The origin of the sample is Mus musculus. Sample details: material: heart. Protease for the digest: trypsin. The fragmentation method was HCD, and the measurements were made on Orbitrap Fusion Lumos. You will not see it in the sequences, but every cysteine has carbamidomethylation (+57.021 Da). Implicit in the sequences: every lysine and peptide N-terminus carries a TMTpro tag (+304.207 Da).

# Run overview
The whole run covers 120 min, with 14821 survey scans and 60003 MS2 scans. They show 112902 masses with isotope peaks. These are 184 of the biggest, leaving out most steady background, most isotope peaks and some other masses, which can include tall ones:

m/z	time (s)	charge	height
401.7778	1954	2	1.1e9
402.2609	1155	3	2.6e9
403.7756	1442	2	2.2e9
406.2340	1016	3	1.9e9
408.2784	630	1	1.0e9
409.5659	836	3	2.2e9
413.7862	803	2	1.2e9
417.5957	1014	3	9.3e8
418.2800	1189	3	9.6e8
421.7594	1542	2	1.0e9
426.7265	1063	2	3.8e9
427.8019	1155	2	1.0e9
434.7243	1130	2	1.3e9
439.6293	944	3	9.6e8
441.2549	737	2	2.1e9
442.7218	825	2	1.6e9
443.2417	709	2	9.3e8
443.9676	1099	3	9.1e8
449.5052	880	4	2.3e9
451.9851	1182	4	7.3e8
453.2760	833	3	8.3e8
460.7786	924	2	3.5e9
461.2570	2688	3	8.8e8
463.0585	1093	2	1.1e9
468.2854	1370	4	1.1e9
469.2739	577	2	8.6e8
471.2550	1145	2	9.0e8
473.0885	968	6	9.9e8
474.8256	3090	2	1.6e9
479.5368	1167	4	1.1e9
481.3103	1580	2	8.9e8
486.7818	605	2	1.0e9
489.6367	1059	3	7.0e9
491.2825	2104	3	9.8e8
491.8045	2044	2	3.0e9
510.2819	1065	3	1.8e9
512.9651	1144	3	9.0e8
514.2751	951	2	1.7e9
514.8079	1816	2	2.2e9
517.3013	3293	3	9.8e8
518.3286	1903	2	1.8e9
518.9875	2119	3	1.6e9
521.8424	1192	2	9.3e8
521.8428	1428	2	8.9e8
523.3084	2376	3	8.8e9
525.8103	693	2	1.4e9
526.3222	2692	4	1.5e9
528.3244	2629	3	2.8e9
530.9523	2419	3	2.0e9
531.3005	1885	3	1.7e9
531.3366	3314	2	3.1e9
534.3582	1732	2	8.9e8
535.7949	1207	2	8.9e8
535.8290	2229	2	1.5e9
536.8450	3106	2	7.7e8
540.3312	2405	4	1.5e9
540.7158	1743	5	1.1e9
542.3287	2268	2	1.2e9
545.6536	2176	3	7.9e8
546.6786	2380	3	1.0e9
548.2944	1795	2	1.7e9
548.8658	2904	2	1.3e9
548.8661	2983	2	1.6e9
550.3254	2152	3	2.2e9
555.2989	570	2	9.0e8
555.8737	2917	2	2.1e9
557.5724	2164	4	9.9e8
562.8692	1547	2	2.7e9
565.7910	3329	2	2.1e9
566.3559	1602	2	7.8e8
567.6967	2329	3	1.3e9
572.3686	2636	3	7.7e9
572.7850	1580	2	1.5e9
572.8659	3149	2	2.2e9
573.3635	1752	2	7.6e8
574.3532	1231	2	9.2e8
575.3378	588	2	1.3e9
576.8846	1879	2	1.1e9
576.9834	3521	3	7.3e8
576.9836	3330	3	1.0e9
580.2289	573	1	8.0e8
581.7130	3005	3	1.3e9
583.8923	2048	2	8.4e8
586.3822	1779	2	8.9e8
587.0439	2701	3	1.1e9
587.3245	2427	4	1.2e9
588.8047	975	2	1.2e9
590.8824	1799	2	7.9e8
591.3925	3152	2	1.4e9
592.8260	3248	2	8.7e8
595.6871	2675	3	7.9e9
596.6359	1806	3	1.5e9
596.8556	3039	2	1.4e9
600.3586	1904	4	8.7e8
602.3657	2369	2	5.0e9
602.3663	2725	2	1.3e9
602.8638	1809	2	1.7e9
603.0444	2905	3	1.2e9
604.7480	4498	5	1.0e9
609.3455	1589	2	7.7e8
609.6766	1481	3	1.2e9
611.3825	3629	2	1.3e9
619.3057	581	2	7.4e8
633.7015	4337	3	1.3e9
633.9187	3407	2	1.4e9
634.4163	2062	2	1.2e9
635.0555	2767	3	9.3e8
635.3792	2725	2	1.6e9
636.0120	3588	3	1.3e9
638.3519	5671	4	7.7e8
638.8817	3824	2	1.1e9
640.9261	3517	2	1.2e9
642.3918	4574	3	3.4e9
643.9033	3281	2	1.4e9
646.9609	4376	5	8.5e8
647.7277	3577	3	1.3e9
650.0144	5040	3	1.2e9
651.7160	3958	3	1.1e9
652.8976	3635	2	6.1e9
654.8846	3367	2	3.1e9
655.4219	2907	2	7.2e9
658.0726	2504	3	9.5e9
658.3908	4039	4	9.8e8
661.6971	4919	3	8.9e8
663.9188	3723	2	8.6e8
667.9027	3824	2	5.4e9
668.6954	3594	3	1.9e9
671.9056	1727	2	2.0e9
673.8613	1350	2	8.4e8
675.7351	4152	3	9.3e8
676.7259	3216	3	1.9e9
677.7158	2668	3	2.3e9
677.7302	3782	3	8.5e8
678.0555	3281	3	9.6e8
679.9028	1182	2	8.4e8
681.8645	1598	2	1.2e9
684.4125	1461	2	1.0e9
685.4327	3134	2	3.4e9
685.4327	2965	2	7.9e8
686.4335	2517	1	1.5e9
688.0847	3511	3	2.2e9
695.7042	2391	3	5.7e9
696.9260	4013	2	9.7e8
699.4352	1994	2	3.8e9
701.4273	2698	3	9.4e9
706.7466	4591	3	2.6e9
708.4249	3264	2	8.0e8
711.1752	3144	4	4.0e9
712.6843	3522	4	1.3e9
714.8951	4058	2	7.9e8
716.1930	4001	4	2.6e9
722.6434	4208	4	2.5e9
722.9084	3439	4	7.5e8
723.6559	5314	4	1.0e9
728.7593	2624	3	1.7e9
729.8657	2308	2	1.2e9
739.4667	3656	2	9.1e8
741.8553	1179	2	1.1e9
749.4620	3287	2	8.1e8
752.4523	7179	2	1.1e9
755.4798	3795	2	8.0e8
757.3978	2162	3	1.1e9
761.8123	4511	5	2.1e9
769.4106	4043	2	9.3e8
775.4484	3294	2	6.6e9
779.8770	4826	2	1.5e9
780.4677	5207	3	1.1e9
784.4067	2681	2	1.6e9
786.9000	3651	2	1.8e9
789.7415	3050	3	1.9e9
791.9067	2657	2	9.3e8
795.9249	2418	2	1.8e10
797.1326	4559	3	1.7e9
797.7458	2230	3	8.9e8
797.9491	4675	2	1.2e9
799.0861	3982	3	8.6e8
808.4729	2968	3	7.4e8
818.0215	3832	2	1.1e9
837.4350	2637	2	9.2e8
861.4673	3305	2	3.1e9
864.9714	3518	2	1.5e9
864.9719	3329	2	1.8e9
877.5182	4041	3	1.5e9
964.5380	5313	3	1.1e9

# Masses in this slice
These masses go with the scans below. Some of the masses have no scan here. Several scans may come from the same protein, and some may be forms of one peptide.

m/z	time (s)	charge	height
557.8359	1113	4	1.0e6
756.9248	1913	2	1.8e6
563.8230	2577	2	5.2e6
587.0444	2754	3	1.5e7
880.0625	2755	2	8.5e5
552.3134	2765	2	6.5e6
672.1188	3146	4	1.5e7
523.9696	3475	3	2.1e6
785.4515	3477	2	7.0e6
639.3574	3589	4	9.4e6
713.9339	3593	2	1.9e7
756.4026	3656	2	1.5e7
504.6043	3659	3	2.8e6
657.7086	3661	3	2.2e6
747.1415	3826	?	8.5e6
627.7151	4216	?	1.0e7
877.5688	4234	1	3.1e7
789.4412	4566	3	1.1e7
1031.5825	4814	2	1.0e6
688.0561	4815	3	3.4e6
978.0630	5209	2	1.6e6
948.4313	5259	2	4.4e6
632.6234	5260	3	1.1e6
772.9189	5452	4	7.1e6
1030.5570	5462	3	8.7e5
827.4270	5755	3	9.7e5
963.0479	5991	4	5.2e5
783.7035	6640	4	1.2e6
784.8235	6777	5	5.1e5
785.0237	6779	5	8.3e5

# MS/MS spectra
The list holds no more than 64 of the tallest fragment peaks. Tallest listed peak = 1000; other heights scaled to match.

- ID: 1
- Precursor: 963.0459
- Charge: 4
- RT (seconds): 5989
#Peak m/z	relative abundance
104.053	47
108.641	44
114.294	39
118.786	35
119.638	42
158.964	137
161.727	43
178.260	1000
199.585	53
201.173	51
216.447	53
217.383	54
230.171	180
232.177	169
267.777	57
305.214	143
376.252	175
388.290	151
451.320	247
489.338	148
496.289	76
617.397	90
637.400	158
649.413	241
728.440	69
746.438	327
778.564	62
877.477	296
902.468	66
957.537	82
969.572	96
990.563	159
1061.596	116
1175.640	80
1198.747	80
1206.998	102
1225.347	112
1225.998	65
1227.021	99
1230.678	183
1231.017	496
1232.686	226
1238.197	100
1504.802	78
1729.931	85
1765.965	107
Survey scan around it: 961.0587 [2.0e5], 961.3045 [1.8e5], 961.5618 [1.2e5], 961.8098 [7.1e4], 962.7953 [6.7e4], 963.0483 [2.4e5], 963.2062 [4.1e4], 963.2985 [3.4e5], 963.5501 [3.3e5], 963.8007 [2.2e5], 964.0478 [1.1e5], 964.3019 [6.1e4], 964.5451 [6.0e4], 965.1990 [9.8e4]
Possible peptides:
- ALQEMLANTVEKSEGQVDVEKWK (99%)
Peak labels: immonium M (104.053), intact tag (305.214), b(1) (376.252), y(1) (451.320), b(2) (489.338), b(3) (617.397), y(2) (637.400), y(5) 2+ (649.413), b(4) (746.438), b(5) (877.477), b(6) (990.563), b(7) (1061.596), b(8) (1175.640), y(4) (1198.747), b(11) (1504.802)

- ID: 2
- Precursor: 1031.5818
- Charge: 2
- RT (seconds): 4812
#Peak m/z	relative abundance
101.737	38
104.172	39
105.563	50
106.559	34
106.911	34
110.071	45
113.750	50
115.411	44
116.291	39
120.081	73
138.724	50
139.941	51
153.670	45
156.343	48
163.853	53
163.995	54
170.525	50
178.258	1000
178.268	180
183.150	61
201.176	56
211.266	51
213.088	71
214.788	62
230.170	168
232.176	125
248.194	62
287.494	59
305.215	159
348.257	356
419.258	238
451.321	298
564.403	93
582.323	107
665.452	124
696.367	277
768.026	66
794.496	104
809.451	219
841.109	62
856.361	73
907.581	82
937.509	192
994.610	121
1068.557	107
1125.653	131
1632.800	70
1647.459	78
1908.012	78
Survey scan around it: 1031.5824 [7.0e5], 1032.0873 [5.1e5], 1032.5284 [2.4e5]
Possible peptides:
- NYNLQMSLETLK (99%)
Peak labels: intact tag (305.215), b(1) (419.258), y(1) (451.321), y(2) (564.403), b(2) (582.323), y(3) (665.452), b(3) (696.367), y(4) (794.496), b(4) (809.451), y(5) (907.581), b(5) (937.509), y(6) (994.610), b(6) (1068.557), y(7) (1125.653)

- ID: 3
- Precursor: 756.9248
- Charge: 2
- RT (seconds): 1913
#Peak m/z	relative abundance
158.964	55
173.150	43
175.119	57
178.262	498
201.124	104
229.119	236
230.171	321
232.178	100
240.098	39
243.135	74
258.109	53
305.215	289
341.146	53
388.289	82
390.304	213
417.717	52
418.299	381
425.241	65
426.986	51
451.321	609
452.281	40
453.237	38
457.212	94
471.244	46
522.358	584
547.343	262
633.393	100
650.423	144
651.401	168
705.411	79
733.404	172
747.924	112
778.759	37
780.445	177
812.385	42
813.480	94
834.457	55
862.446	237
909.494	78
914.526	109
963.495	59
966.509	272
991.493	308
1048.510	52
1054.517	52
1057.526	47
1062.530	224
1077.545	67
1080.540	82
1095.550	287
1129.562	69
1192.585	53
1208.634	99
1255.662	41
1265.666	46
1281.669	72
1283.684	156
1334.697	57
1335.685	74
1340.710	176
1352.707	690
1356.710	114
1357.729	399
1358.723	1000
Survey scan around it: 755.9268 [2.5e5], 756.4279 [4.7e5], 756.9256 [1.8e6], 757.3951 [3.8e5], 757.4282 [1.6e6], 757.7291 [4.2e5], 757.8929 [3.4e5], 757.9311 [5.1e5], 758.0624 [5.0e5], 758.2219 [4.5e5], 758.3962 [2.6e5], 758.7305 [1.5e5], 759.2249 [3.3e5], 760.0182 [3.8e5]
Possible peptides:
- LEGEEEAK (99%)
Peak labels: intact tag (305.215), a(1) (390.304), b(1) (418.299), y(1) (451.321), y(2) (522.358), b(2) (547.343), y(3)-H2O (633.393), y(3) (651.401), a(4) (705.411), b(4) (733.404), precursor-H2O 2+ (747.924), y(4) (780.445), a(5) (834.457), b(5) (862.446), y(5) (909.494), a(6) (963.495), y(6) (966.509), b(6) (991.493), b(7) (1062.530), y(7)-H2O (1077.545), y(7) (1095.550)

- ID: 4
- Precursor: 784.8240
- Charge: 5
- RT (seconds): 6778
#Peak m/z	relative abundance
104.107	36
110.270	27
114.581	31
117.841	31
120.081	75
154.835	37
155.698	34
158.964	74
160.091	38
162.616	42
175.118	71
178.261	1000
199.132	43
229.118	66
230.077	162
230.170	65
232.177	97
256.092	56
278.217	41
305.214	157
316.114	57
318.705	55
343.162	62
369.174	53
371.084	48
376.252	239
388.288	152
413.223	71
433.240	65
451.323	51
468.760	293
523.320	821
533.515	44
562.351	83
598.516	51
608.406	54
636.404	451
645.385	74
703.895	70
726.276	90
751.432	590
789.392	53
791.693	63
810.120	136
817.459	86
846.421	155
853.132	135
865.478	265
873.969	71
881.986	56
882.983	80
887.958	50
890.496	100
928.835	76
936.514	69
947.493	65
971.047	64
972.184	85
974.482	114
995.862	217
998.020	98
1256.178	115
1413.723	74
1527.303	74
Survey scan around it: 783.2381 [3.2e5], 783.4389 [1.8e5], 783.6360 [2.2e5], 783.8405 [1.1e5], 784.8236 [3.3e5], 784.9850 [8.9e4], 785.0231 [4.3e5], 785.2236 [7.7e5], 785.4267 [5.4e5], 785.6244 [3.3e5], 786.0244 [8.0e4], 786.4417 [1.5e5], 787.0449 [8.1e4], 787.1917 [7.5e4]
Possible peptides:
- AFLDNAAEDLEKTMENLKQGQFTHTR (99%)
Peak labels: immonium F (120.081), y(1) (175.118), int. LD (229.118), int. DN (230.077), intact tag (305.214), int. AED (316.114), int. LDN (343.162), b(1) (376.252), y(3) (413.223), b(2) (523.320), int. EK (562.351), a(3) (608.406), b(3) (636.404), y(9) 2+ (703.895), b(4) (751.432), y(6) (789.392), y(11) 2+ (817.459), y(7) (846.421), b(5) (865.478), y(12) 2+ (881.986), y(17) 3+ (890.496), y(18) 3+ (928.835), b(6) (936.514), y(13) 2+ (947.493), y(8) (974.482), y(14) 2+ (998.020)

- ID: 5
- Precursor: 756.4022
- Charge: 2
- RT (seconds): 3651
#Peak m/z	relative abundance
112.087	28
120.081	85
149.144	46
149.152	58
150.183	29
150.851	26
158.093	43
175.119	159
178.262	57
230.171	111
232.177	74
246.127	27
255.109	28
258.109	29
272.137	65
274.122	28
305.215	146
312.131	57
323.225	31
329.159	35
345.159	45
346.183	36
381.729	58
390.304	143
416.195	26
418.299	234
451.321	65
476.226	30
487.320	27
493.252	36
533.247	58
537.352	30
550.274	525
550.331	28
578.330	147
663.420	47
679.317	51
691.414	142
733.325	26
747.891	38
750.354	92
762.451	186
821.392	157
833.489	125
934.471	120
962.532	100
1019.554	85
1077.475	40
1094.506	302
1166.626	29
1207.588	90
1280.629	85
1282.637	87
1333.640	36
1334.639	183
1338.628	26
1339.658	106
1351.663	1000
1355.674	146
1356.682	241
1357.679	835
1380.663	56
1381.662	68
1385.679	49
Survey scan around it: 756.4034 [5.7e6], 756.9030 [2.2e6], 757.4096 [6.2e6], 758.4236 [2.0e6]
Possible peptides:
- LCLAAEGFGNR (99%)
Peak labels: immonium R-NH3 (112.087), immonium F (120.081), y(1)-NH3 (158.093), y(1) (175.119), int. CL-CO (246.127), int. AEG (258.109), y(2)-NH3 (272.137), int. CL (274.122), intact tag (305.215), y(3)-NH3 (329.159), int. CLA (345.159), y(3) (346.183), a(1) (390.304), int. CLAA (416.195), b(1) (418.299), y(4)-NH3 (476.226), y(4) (493.252), y(5)-NH3 (533.247), y(5) (550.274), a(2) (550.331), b(2) (578.330), a(3) (663.420), y(6) (679.317), b(3) (691.414), y(7)-NH3 (733.325), precursor-NH3 2+ (747.891), y(7) (750.354), b(4) (762.451), y(8) (821.392), b(5) (833.489), y(9) (934.471), b(6) (962.532), b(7) (1019.554), y(10)-NH3 (1077.475), y(10) (1094.506), b(8) (1166.626)

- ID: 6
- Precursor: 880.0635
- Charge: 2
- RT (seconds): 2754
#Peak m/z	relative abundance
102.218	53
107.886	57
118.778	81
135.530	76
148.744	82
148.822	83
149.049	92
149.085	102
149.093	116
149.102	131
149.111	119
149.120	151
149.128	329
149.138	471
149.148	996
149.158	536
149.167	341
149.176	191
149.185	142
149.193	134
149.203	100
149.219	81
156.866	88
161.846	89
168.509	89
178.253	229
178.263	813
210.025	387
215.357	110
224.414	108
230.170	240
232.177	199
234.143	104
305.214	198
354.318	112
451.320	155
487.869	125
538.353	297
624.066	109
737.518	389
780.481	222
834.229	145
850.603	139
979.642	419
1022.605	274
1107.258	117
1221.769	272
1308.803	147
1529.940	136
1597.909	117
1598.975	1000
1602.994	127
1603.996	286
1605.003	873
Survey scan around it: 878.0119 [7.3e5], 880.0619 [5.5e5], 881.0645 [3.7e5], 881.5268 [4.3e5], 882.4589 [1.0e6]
Possible peptides:
- KLELESK (90%)
Peak labels: intact tag (305.214), y(1) (451.320), y(2) (538.353), b(1) (737.518), y(4) (780.481), b(2) (850.603), b(3) (979.642), y(6) (1022.605), b(5) (1221.769), b(6) (1308.803)

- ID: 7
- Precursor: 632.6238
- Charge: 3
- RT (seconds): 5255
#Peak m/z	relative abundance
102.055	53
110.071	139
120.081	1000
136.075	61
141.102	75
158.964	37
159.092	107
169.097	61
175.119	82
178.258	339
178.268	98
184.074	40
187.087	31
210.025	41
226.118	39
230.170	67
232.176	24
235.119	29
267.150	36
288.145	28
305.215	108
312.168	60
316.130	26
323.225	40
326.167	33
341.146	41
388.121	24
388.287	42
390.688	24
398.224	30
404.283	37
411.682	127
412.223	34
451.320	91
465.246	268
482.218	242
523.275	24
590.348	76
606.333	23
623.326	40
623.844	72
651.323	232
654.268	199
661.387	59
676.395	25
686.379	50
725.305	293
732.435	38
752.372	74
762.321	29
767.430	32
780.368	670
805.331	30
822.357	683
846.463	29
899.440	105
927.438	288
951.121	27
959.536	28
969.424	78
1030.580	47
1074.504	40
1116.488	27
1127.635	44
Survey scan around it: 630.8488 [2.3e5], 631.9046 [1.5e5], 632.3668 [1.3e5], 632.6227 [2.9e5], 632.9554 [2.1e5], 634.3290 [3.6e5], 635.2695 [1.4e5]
Possible peptides:
- CWEFFPAGDCFR (99%)
Peak labels: immonium E (102.055), immonium F (120.081), int. PA-CO (141.102), immonium W (159.092), int. PA (169.097), y(1) (175.119), int. PAG (226.118), intact tag (305.215), int. WE (316.130), int. PAGD (341.146), y(7) 2+ (411.682), b(1) (465.246), y(3) (482.218), a(2) (623.326), b(2) (651.323), y(5) (654.268), y(6) (725.305), a(3) (752.372), b(3) (780.368), y(7)-NH3 (805.331), y(7) (822.357), a(4) (899.440), b(4) (927.438), y(8) (969.424), b(5) (1074.504), y(9) (1116.488)

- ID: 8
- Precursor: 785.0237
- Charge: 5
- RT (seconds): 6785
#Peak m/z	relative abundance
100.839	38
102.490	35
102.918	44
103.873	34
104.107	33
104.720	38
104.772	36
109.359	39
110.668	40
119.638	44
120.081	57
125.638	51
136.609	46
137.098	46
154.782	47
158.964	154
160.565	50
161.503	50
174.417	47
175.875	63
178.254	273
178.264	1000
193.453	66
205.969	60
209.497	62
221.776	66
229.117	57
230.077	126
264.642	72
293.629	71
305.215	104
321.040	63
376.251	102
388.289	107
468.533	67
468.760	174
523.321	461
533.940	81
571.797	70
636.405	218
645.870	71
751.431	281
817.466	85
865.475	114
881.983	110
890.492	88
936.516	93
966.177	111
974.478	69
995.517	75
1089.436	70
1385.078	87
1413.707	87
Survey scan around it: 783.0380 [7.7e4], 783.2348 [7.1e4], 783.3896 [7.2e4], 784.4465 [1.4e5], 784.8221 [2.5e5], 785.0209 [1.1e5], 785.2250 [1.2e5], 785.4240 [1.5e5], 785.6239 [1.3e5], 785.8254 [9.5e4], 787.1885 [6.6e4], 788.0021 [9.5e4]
Possible peptides:
- AFLDNAAEDLEKTMENLKQGQFTHTR selected as M+1 (90%)
Peak labels: immonium F (120.081), intact tag (305.215), b(1) (376.251), b(2) (523.321), b(3) (636.405), b(4) (751.431), y(11) 2+ (817.466), b(5) (865.475), y(12) 2+ (881.983), y(17) 3+ (890.492), b(6) (936.516), y(8) (974.478), y(20) 3+ (995.517)

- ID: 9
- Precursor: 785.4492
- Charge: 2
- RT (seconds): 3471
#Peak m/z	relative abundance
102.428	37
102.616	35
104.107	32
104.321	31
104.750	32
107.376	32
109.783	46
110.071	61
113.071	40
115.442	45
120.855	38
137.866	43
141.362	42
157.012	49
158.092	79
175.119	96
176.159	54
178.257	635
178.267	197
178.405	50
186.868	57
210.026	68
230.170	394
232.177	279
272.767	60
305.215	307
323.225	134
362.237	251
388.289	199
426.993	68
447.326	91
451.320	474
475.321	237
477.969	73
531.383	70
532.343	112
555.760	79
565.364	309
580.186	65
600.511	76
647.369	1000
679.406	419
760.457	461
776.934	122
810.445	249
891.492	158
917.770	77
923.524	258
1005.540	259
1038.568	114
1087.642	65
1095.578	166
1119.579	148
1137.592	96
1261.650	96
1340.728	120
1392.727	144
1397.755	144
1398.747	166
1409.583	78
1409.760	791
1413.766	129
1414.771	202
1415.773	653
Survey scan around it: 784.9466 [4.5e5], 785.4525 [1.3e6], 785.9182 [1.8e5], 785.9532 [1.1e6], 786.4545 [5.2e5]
Possible peptides:
- GLGDIMNNK (99%)
Peak labels: intact tag (305.215), b(1) (362.237), a(2) (447.326), y(1) (451.320), b(2) (475.321), b(3) (532.343), y(2) (565.364), b(4) (647.369), y(3) (679.406), b(5) (760.457), precursor-NH3 2+ (776.934), y(4) (810.445), b(6) (891.492), y(5) (923.524), b(7) (1005.540), y(6) (1038.568), y(7) (1095.578), b(8) (1119.579)

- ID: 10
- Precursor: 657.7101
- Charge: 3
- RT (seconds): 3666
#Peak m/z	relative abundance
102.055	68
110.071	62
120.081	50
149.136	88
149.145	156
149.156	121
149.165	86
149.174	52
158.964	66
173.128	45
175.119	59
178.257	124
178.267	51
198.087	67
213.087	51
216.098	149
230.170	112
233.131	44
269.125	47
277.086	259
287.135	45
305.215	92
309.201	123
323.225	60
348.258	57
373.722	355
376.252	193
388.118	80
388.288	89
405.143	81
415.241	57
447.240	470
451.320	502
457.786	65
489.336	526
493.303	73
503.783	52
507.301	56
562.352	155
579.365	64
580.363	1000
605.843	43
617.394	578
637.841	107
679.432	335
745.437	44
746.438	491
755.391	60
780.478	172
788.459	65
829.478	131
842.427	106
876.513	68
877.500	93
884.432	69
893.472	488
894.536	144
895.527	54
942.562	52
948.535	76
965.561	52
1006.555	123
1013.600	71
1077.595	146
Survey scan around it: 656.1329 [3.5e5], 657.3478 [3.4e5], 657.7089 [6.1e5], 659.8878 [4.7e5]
Relative to scan 1, the neutral mass is about 1878.05 Da lighter. Recurring here: that scan's b(1), b(2), b(3), b(4) and y(1).
Possible peptides:
- ALQEM[Oxidation]LANTVEK (99%)
Peak labels: immonium E (102.055), int. NT-H2O (198.087), int. NT (216.098), int. ANT-H2O (269.125), int. EM[Oxidation] (277.086), int. ANT (287.135), intact tag (305.215), a(1) (348.258), b(1) (376.252), int. QEM[Oxidation] (405.143), y(1) (451.320), b(2) (489.336), y(2)-H2O (562.352), y(2) (580.363), b(3) (617.394), y(3) (679.432), b(4) (746.438), y(4) (780.478), b(5)-CH4SO (829.478), y(5)-H2O (876.513), y(5)-NH3 (877.500), b(5) (893.472), b(6)-CH4SO (942.562), y(6)-NH3 (948.535), y(6) (965.561), b(6) (1006.555), b(7)-CH4SO (1013.600), b(7) (1077.595)

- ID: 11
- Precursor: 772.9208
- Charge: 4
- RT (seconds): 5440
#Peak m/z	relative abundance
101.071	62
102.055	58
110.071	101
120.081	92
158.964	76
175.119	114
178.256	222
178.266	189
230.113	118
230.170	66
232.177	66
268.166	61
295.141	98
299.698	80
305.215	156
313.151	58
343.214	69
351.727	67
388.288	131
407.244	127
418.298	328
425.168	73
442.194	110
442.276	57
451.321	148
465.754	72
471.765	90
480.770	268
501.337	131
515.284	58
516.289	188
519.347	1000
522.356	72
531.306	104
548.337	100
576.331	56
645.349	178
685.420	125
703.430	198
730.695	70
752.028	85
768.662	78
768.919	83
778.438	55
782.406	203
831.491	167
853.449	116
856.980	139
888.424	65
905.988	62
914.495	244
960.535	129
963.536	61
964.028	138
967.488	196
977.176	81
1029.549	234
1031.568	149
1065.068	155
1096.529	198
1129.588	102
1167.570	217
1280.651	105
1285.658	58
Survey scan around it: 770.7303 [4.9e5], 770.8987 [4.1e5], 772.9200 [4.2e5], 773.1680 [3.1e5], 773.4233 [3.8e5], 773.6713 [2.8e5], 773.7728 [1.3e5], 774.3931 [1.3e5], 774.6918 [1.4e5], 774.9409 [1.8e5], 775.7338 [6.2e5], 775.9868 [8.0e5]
Possible peptides:
- LTPSQEAMVDKLAENAHNVWAR (99%)
Peak labels: immonium Q (101.071), immonium E (102.055), immonium H (110.071), y(1) (175.119), int. PSQ-H2O (295.141), intact tag (305.215), int. PSQ (313.151), b(1) (418.298), int. PSQE (442.194), b(2)-H2O (501.337), b(2) (519.347), y(4) (531.306), int. DK (548.337), y(5) (645.349), b(4)-H2O (685.420), b(4) (703.430), precursor-NH3 4+ (768.662), precursor-NH3 4+ isotope (768.919), y(6) (782.406), b(5) (831.491), y(7) (853.449), y(12) 2+ (856.980), y(13)-NH3 2+ (905.988), y(13) 2+ (914.495), b(6) (960.535), y(14) 2+ (964.028), y(8) (967.488), y(15) 2+ (1029.549), b(7) (1031.568), y(16) 2+ (1065.068), y(9) (1096.529), y(17) 2+ (1129.588), y(10) (1167.570), y(11) (1280.651), y(20) 2+ (1285.658)

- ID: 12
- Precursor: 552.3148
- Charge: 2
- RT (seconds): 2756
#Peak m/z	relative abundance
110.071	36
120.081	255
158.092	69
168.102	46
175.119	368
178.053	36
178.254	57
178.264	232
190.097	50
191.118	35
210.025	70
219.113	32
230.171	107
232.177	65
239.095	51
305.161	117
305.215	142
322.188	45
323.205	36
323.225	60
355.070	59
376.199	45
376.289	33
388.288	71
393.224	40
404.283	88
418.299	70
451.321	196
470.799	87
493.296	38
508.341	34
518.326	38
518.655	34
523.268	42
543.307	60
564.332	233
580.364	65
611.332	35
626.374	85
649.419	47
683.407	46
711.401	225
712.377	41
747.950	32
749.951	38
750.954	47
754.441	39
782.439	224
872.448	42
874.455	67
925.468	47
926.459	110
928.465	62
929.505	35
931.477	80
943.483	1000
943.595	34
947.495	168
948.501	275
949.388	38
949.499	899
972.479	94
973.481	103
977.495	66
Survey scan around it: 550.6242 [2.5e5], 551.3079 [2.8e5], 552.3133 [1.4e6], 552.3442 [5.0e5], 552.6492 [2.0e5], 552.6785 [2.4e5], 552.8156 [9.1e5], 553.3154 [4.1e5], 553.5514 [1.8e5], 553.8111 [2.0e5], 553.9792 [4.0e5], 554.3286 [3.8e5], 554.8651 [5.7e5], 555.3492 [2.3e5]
Possible peptides:
- STAFAFR (99%)
Peak labels: immonium F (120.081), y(1)-NH3 (158.092), y(1) (175.119), y(2)-NH3 (305.161), intact tag (305.215), y(2) (322.188), y(3)-NH3 (376.199), y(3) (393.224), b(2) (493.296), y(4)-NH3 (523.268), precursor-H2O 2+ (543.307), b(3) (564.332), y(5) (611.332), a(4) (683.407), b(4) (711.401), y(6) (712.377), a(5) (754.441), b(5) (782.439), b(6) (929.505)

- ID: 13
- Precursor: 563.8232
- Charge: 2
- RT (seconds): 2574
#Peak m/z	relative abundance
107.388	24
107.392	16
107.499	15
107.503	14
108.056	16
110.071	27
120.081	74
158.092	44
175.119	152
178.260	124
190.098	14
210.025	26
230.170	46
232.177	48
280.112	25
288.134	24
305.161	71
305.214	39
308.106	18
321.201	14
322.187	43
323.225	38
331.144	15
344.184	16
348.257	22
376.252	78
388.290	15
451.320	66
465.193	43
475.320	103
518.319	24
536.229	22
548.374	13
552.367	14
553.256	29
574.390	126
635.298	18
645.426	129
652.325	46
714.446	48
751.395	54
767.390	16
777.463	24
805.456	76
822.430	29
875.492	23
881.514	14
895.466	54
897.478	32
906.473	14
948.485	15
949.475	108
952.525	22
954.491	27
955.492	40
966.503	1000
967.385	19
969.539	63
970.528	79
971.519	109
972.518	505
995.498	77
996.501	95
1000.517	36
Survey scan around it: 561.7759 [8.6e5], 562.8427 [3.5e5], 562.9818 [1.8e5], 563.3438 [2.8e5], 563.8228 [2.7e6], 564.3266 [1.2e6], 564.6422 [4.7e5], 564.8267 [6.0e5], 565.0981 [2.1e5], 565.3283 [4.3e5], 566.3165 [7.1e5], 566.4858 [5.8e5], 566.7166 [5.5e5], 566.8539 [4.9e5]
Possible peptides:
- AVVACFR (99%)
Peak labels: immonium F (120.081), y(1)-NH3 (158.092), y(1) (175.119), y(2)-NH3 (305.161), intact tag (305.214), y(2) (322.187), int. VAC (331.144), a(1) (348.257), b(1) (376.252), y(3)-NH3 (465.193), b(2) (475.320), y(4)-NH3 (536.229), y(4) (553.256), b(3) (574.390), y(5)-NH3 (635.298), b(4) (645.426), y(5) (652.325), y(6) (751.395), a(5) (777.463), b(5) (805.456), b(6) (952.525)

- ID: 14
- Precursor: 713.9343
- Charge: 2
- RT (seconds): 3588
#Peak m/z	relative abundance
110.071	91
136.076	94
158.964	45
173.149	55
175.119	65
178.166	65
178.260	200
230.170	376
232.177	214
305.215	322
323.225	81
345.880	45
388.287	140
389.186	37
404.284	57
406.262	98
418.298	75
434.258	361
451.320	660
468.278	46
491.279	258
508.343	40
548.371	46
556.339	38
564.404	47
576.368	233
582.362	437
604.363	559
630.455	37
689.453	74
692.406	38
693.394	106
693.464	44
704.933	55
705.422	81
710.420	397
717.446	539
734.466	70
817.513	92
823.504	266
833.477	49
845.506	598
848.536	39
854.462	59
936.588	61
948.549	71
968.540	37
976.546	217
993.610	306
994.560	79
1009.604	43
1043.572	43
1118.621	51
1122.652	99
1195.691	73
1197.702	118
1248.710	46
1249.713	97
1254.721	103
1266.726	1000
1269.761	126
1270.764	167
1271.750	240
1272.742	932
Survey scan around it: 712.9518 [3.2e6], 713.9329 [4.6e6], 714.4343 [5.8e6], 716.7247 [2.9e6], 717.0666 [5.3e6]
Possible peptides:
- EGLLQMK (99%)
Peak labels: intact tag (305.215), a(1) (406.262), b(1) (434.258), y(1) (451.320), b(2) (491.279), a(3) (576.368), y(2) (582.362), b(3) (604.363), a(4) (689.453), y(3)-H2O (692.406), y(3)-NH3 (693.394), precursor-H2O 2+ (704.933), precursor-NH3 2+ (705.422), y(3) (710.420), b(4) (717.446), a(5) (817.513), y(4) (823.504), b(5) (845.506), y(5) (936.588), a(6) (948.549), b(6) (976.546), y(6) (993.610)

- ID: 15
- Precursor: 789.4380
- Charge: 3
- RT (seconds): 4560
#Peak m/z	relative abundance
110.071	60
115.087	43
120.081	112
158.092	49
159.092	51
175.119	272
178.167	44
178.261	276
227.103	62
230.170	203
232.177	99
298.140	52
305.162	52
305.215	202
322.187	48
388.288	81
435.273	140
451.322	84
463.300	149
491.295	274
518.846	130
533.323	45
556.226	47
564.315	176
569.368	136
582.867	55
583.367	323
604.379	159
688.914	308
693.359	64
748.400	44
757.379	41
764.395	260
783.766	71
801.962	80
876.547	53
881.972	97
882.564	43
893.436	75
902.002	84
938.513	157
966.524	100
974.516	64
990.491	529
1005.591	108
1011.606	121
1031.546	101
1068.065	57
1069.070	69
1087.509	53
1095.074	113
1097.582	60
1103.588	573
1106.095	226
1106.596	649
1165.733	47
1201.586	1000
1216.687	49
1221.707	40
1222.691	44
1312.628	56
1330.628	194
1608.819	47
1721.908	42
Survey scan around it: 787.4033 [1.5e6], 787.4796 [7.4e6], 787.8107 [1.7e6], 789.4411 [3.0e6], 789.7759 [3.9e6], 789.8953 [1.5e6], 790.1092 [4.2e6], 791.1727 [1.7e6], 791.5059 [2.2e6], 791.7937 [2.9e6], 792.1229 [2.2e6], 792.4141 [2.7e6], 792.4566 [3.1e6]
Possible peptides:
- WLKEPNPEAEELFR (99%)
Peak labels: immonium F (120.081), y(1)-NH3 (158.092), immonium W (159.092), y(1) (175.119), int. EP (227.103), int. PEA (298.140), y(2)-NH3 (305.162), intact tag (305.215), y(2) (322.187), y(3) (435.273), a(1) (463.300), b(1) (491.295), b(3) 2+ (518.846), int. PEAEE (556.226), y(4) (564.315), b(4) 2+ (583.367), b(2) (604.379), b(6) 2+ (688.914), y(5) (693.359), y(6) (764.395), precursor-NH3 3+ (783.766), b(8) 2+ (801.962), y(12) 2+ (881.972), y(7) (893.436), b(10) 2+ (902.002), y(13) 2+ (938.513), b(11) 2+ (966.524), y(8) (990.491), y(9)-NH3 (1087.509), b(4) (1165.733), y(10) (1201.586), y(11)-H2O (1312.628), y(11) (1330.628)

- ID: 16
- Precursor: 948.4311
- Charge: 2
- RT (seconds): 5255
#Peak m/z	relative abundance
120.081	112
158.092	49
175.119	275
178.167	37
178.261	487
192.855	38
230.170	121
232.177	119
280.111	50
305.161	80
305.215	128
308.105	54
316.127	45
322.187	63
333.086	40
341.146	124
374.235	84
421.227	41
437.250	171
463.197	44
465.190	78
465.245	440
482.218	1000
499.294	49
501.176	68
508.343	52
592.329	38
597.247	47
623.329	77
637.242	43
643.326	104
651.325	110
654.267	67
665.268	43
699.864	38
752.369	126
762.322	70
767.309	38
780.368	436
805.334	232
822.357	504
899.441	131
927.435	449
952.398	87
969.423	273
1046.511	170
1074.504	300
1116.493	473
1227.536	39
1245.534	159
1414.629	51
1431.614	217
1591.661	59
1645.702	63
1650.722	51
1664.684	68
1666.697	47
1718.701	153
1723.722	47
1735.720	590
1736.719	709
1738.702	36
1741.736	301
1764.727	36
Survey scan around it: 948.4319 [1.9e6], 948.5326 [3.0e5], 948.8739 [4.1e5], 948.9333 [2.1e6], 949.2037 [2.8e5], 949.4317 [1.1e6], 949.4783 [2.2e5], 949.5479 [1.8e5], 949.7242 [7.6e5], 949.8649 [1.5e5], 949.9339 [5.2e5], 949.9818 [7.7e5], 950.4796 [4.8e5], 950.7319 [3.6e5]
Same neutral mass as scan 7, at another charge and at about the same time. The peaks in common include scan 7's b(4), b(5), y(1), y(3), y(5), y(7), y(8) and y(9).
Possible peptides:
- CWEFFPAGDCFR (99%)
Peak labels: immonium F (120.081), y(1)-NH3 (158.092), y(1) (175.119), int. CF-CO (280.111), y(2)-NH3 (305.161), intact tag (305.215), int. CF (308.105), int. WE (316.127), y(2) (322.187), int. GDC (333.086), int. PAGD (341.146), a(1) (437.250), int. WEF (463.197), y(3)-NH3 (465.190), b(1) (465.245), y(3) (482.218), int. PAGDC (501.176), y(4) (597.247), a(2) (623.329), y(5)-NH3 (637.242), b(2) (651.325), y(5) (654.267), a(3) (752.369), b(3) (780.368), y(7)-NH3 (805.334), y(7) (822.357), a(4) (899.441), b(4) (927.435), y(8)-NH3 (952.398), y(8) (969.423), a(5) (1046.511), b(5) (1074.504), y(9) (1116.493), y(10)-H2O (1227.536), y(10) (1245.534), y(11) (1431.614)

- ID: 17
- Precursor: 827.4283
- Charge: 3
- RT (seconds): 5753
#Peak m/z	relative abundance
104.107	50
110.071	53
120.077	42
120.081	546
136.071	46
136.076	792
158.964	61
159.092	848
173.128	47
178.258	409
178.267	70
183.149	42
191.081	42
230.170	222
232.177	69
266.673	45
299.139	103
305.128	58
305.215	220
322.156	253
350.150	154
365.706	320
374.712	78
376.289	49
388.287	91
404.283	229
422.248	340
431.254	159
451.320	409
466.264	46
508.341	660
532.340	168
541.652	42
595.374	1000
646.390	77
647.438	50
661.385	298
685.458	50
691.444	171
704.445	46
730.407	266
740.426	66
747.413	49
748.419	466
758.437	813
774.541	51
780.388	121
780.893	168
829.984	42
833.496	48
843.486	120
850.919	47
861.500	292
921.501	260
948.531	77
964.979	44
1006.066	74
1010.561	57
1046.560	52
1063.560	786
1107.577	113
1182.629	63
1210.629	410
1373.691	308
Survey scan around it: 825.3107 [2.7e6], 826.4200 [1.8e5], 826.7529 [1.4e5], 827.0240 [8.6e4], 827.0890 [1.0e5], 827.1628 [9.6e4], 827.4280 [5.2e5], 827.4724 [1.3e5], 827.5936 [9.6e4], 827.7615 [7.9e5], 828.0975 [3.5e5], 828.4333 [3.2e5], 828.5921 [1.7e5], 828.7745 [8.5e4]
Possible peptides:
- VQESISDFYWYYSGK (99%)
Peak labels: immonium F (120.081), immonium Y (136.076), immonium W (159.092), intact tag (305.215), int. YW-CO (322.156), int. YW (350.150), a(1) (376.289), b(1) (404.283), y(1) (451.320), y(2) (508.341), b(2) (532.340), y(3) (595.374), b(3) (661.385), b(4)-H2O (730.407), y(4)-H2O (740.426), b(4) (748.419), y(4) (758.437), b(5)-H2O (843.486), b(5) (861.500), y(5) (921.501), b(6) (948.531), b(7) (1063.560), y(6) (1107.577), a(8) (1182.629), b(8) (1210.629), b(9) (1373.691)

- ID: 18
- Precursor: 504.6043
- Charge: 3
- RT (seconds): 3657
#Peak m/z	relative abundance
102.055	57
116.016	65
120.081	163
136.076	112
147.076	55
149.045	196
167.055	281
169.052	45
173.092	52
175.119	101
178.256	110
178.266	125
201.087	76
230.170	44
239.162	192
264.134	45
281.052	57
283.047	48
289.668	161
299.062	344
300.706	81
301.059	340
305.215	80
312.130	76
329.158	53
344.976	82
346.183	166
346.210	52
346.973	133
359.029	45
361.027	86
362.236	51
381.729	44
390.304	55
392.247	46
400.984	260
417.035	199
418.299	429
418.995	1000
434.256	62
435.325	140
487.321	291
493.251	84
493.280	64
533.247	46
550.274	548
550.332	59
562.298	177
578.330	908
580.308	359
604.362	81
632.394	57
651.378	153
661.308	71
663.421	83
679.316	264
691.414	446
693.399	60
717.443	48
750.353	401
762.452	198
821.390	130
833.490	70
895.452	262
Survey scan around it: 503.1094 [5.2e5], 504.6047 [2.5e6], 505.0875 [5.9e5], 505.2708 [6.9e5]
Same neutral mass as scan 5, at another charge and at about the same time. Shared peaks include that scan's b(5), y(1), y(3), y(4), y(5), y(6), y(7) and y(8).
Possible peptides:
- LCLAAEGFGNR (99%)
Peak labels: immonium E (102.055), immonium F (120.081), int. AE-CO (173.092), y(1) (175.119), int. AE (201.087), intact tag (305.215), y(3)-NH3 (329.158), y(3) (346.183), a(1) (390.304), b(1) (418.299), y(4) (493.251), y(5)-NH3 (533.247), y(5) (550.274), a(2) (550.332), b(2) (578.330), y(6)-H2O (661.308), a(3) (663.421), y(6) (679.316), b(3) (691.414), y(7) (750.353), b(4) (762.452), y(8) (821.390), b(5) (833.490)

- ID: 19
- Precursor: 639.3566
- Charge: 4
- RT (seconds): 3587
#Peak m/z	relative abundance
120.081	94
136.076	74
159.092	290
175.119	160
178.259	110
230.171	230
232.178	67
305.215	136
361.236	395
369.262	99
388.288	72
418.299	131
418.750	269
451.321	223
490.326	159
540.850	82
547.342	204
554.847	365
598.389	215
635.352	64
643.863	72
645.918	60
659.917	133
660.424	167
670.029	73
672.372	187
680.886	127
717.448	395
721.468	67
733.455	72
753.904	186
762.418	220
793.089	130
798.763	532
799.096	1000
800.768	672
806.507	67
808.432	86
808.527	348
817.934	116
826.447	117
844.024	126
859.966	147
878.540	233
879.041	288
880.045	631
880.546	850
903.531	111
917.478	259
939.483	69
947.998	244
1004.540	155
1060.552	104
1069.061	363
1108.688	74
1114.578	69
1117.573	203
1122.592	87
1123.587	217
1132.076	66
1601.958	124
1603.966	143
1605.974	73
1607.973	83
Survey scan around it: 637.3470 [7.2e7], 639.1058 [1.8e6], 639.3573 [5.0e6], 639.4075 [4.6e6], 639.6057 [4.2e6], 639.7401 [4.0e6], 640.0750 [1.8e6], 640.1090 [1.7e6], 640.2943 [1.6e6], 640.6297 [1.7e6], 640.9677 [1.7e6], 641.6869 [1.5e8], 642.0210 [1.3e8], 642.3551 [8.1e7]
Possible peptides:
- IELGWQYGPVRDDNKR (99%)
Peak labels: immonium Y (136.076), immonium W (159.092), y(1) (175.119), intact tag (305.215), y(3) 2+ (361.236), b(1) (418.299), y(4) 2+ (418.750), b(2) (547.342), y(8)-NH3 2+ (643.863), b(3) (660.424), y(14) 3+ (670.029), y(9)-NH3 2+ (672.372), y(9) 2+ (680.886), b(4) (717.448), y(3) (721.468), y(10)-NH3 2+ (753.904), y(10) 2+ (762.418), y(11)-NH3 2+ (817.934), y(11) 2+ (826.447), b(12) 2+ (859.966), b(5) (903.531), b(13) 2+ (917.478), y(13)-NH3 2+ (939.483), y(13) 2+ (947.998), y(14) 2+ (1004.540), y(15)-NH3 2+ (1060.552), y(15) 2+ (1069.061)

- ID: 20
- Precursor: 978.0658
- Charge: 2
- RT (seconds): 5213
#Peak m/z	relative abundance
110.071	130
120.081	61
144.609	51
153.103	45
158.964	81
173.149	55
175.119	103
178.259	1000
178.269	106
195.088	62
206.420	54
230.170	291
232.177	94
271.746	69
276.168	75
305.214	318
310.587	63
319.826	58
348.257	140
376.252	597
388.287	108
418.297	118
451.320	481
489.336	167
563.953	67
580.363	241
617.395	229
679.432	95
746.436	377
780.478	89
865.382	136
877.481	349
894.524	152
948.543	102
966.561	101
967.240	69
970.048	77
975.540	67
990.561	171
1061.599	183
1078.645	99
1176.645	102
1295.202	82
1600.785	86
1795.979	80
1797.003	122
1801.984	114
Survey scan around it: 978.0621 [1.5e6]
Compared with scan 10, the neutral mass is about 15.99 Da lighter. The peaks in common include that scan's b(1), b(2), b(3), b(4), y(1), y(2), y(3) and y(4). Moved by the same mass: that scan's b(5) to 877.481, b(6) to 990.561, b(7) to 1061.599.
Possible peptides:
- ALQEMLANTVEK (99%)
Peak labels: intact tag (305.214), a(1) (348.257), b(1) (376.252), y(1) (451.320), b(2) (489.336), y(2) (580.363), b(3) (617.395), y(3) (679.432), b(4) (746.436), y(4) (780.478), b(5) (877.481), y(5) (894.524), b(6) (990.561), b(7) (1061.599), y(7) (1078.645)

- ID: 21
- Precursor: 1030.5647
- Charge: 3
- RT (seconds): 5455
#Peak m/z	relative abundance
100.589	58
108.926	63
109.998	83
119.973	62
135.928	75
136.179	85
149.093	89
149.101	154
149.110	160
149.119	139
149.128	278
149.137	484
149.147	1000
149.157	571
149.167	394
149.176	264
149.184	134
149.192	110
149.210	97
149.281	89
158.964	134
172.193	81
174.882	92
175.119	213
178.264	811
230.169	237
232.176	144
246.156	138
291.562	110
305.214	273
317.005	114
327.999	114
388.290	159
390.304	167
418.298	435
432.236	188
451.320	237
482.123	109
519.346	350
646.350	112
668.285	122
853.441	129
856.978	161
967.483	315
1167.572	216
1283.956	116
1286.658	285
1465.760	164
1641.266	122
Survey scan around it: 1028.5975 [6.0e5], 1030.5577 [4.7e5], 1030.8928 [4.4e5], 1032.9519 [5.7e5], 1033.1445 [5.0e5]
Possible peptides:
- LTPSQEAMVDKLAENAHNVWAR selected as M+1 (90%)
Peak labels: y(1) (175.119), y(2) (246.156), intact tag (305.214), a(1) (390.304), b(1) (418.298), y(3) (432.236), b(2) (519.346), y(7) (853.441), y(12) 2+ (856.978), y(8) (967.483), y(10) (1167.572)

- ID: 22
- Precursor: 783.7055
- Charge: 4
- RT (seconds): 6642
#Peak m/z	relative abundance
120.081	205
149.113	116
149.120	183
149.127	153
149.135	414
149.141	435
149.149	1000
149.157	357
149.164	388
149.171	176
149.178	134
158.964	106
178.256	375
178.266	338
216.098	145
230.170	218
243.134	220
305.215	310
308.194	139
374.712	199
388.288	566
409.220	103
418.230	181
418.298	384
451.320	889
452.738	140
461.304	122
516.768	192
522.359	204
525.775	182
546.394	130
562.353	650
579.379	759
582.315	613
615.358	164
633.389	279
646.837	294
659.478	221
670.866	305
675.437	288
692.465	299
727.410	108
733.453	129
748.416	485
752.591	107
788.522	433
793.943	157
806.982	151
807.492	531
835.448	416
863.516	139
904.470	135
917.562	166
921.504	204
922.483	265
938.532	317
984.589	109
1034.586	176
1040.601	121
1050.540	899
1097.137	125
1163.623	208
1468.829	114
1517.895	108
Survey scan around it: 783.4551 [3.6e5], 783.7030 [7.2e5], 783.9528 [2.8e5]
Possible peptides:
- LSQDSSQIELLKELMDLQK selected as M+1 (99%)
Peak labels: int. SQ (216.098), int. IE (243.134), intact tag (305.215), b(1) (418.298), y(1) (451.320), int. LK (546.394), y(2)-NH3 (562.353), y(2) (579.379), y(7)-NH3 2+ (582.315), b(3) (633.389), int. LLK (659.478), y(3)-NH3 (675.437), y(3) (692.465), b(4) (748.416), int. ELLK (788.522), y(8) 2+ (806.982), y(4) (807.492), b(5) (835.448), b(6)-H2O (904.470), y(5)-NH3 (921.504), b(6) (922.483), y(5) (938.532), y(11) 2+ (984.589), y(6)-NH3 (1034.586), b(13) 2+ (1040.601), b(7) (1050.540), b(14) 2+ (1097.137), b(8) (1163.623)

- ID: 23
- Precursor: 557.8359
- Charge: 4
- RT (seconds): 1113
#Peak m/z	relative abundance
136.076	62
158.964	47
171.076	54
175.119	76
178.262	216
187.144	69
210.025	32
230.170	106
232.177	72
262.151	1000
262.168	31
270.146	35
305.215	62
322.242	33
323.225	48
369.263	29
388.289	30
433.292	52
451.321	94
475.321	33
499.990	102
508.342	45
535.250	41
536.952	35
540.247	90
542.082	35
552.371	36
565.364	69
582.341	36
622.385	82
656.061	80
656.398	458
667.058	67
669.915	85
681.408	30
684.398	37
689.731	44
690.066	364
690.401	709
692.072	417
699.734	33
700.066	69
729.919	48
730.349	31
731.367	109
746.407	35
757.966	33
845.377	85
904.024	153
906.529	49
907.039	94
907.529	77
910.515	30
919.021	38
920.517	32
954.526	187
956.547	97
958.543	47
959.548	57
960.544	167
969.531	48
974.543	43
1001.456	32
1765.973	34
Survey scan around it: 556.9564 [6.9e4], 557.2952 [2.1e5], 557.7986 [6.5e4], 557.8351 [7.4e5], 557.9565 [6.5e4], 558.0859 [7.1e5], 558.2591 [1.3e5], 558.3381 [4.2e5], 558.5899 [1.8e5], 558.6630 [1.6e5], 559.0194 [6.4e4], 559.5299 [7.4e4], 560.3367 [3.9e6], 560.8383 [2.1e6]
Possible peptides:
- KQAEKPVASDSR (99%)
Peak labels: y(1) (175.119), y(2) (262.151), intact tag (305.215), b(1) 2+ (369.263), b(2) 2+ (433.292), b(5) 3+ (499.990), y(5) (535.250), b(7) 3+ (565.364), y(8) 2+ (582.341), b(10) 3+ (656.398), y(7) (731.367), y(11) 2+ (746.407)

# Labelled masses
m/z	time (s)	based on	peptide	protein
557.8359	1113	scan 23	KQAEKPVASDSR	Ryr2
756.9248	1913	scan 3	LEGEEEAK	Ryr2
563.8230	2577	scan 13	AVVACFR	Ryr2 (or a close relative)
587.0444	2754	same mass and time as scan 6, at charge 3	KLELESK	Ryr2 (or a close relative)
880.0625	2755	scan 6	KLELESK	Ryr2 (or a close relative)
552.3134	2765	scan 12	STAFAFR	Ryr2
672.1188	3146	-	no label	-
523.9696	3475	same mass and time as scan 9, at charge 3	GLGDIMNNK	Ryr2 (or a close relative)
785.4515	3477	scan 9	GLGDIMNNK	Ryr2 (or a close relative)
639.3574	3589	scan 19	IELGWQYGPVRDDNKR	Ryr2
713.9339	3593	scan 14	EGLLQMK	Ryr2 (or a close relative)
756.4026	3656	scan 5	LCLAAEGFGNR	Ryr2 (or a close relative)
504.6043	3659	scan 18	LCLAAEGFGNR	Ryr2 (or a close relative)
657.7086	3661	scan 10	ALQEM[Oxidation]LANTVEK	Ryr2
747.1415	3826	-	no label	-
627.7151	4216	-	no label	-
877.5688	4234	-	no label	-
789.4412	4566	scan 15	WLKEPNPEAEELFR	Ryr2
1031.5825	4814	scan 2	NYNLQMSLETLK	Ryr2
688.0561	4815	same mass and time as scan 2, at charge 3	NYNLQMSLETLK	Ryr2
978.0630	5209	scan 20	ALQEMLANTVEK	Ryr2
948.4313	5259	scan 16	CWEFFPAGDCFR	Ryr2
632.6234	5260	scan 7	CWEFFPAGDCFR	Ryr2
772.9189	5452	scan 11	LTPSQEAMVDKLAENAHNVWAR	Ryr2
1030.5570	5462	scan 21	LTPSQEAMVDKLAENAHNVWAR selected as M+1	Ryr2
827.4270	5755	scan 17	VQESISDFYWYYSGK	Ryr2
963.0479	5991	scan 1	ALQEMLANTVEKSEGQVDVEKWK	Ryr2
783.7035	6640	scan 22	LSQDSSQIELLKELMDLQK selected as M+1	Ryr2
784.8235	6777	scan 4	AFLDNAAEDLEKTMENLKQGQFTHTR	Ryr2
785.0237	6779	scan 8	AFLDNAAEDLEKTMENLKQGQFTHTR selected as M+1	Ryr2

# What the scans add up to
- Scans 1, 2, 3, 4, 5, 6, 7, 8, 9, 10, 11, 12, 13, 14, 15, 16, 17, 18, 19, 20, 21, 22 and 23: 18 peptides of Ryanodine receptor 2 (Ryr2, E9Q401). These scans cover residues 35-45, 77-99, 326-332, 898-913, 930-941, 988-1009, 1876-1883, 1890-1896, 2041-2052, 2144-2152, 2856-2862, 3058-3083, 3383-3396, 3597-3603, 3880-3894, 3957-3975 and 4947-4958 of its 4966 residues. 5 of the peptides could also come from a close relative.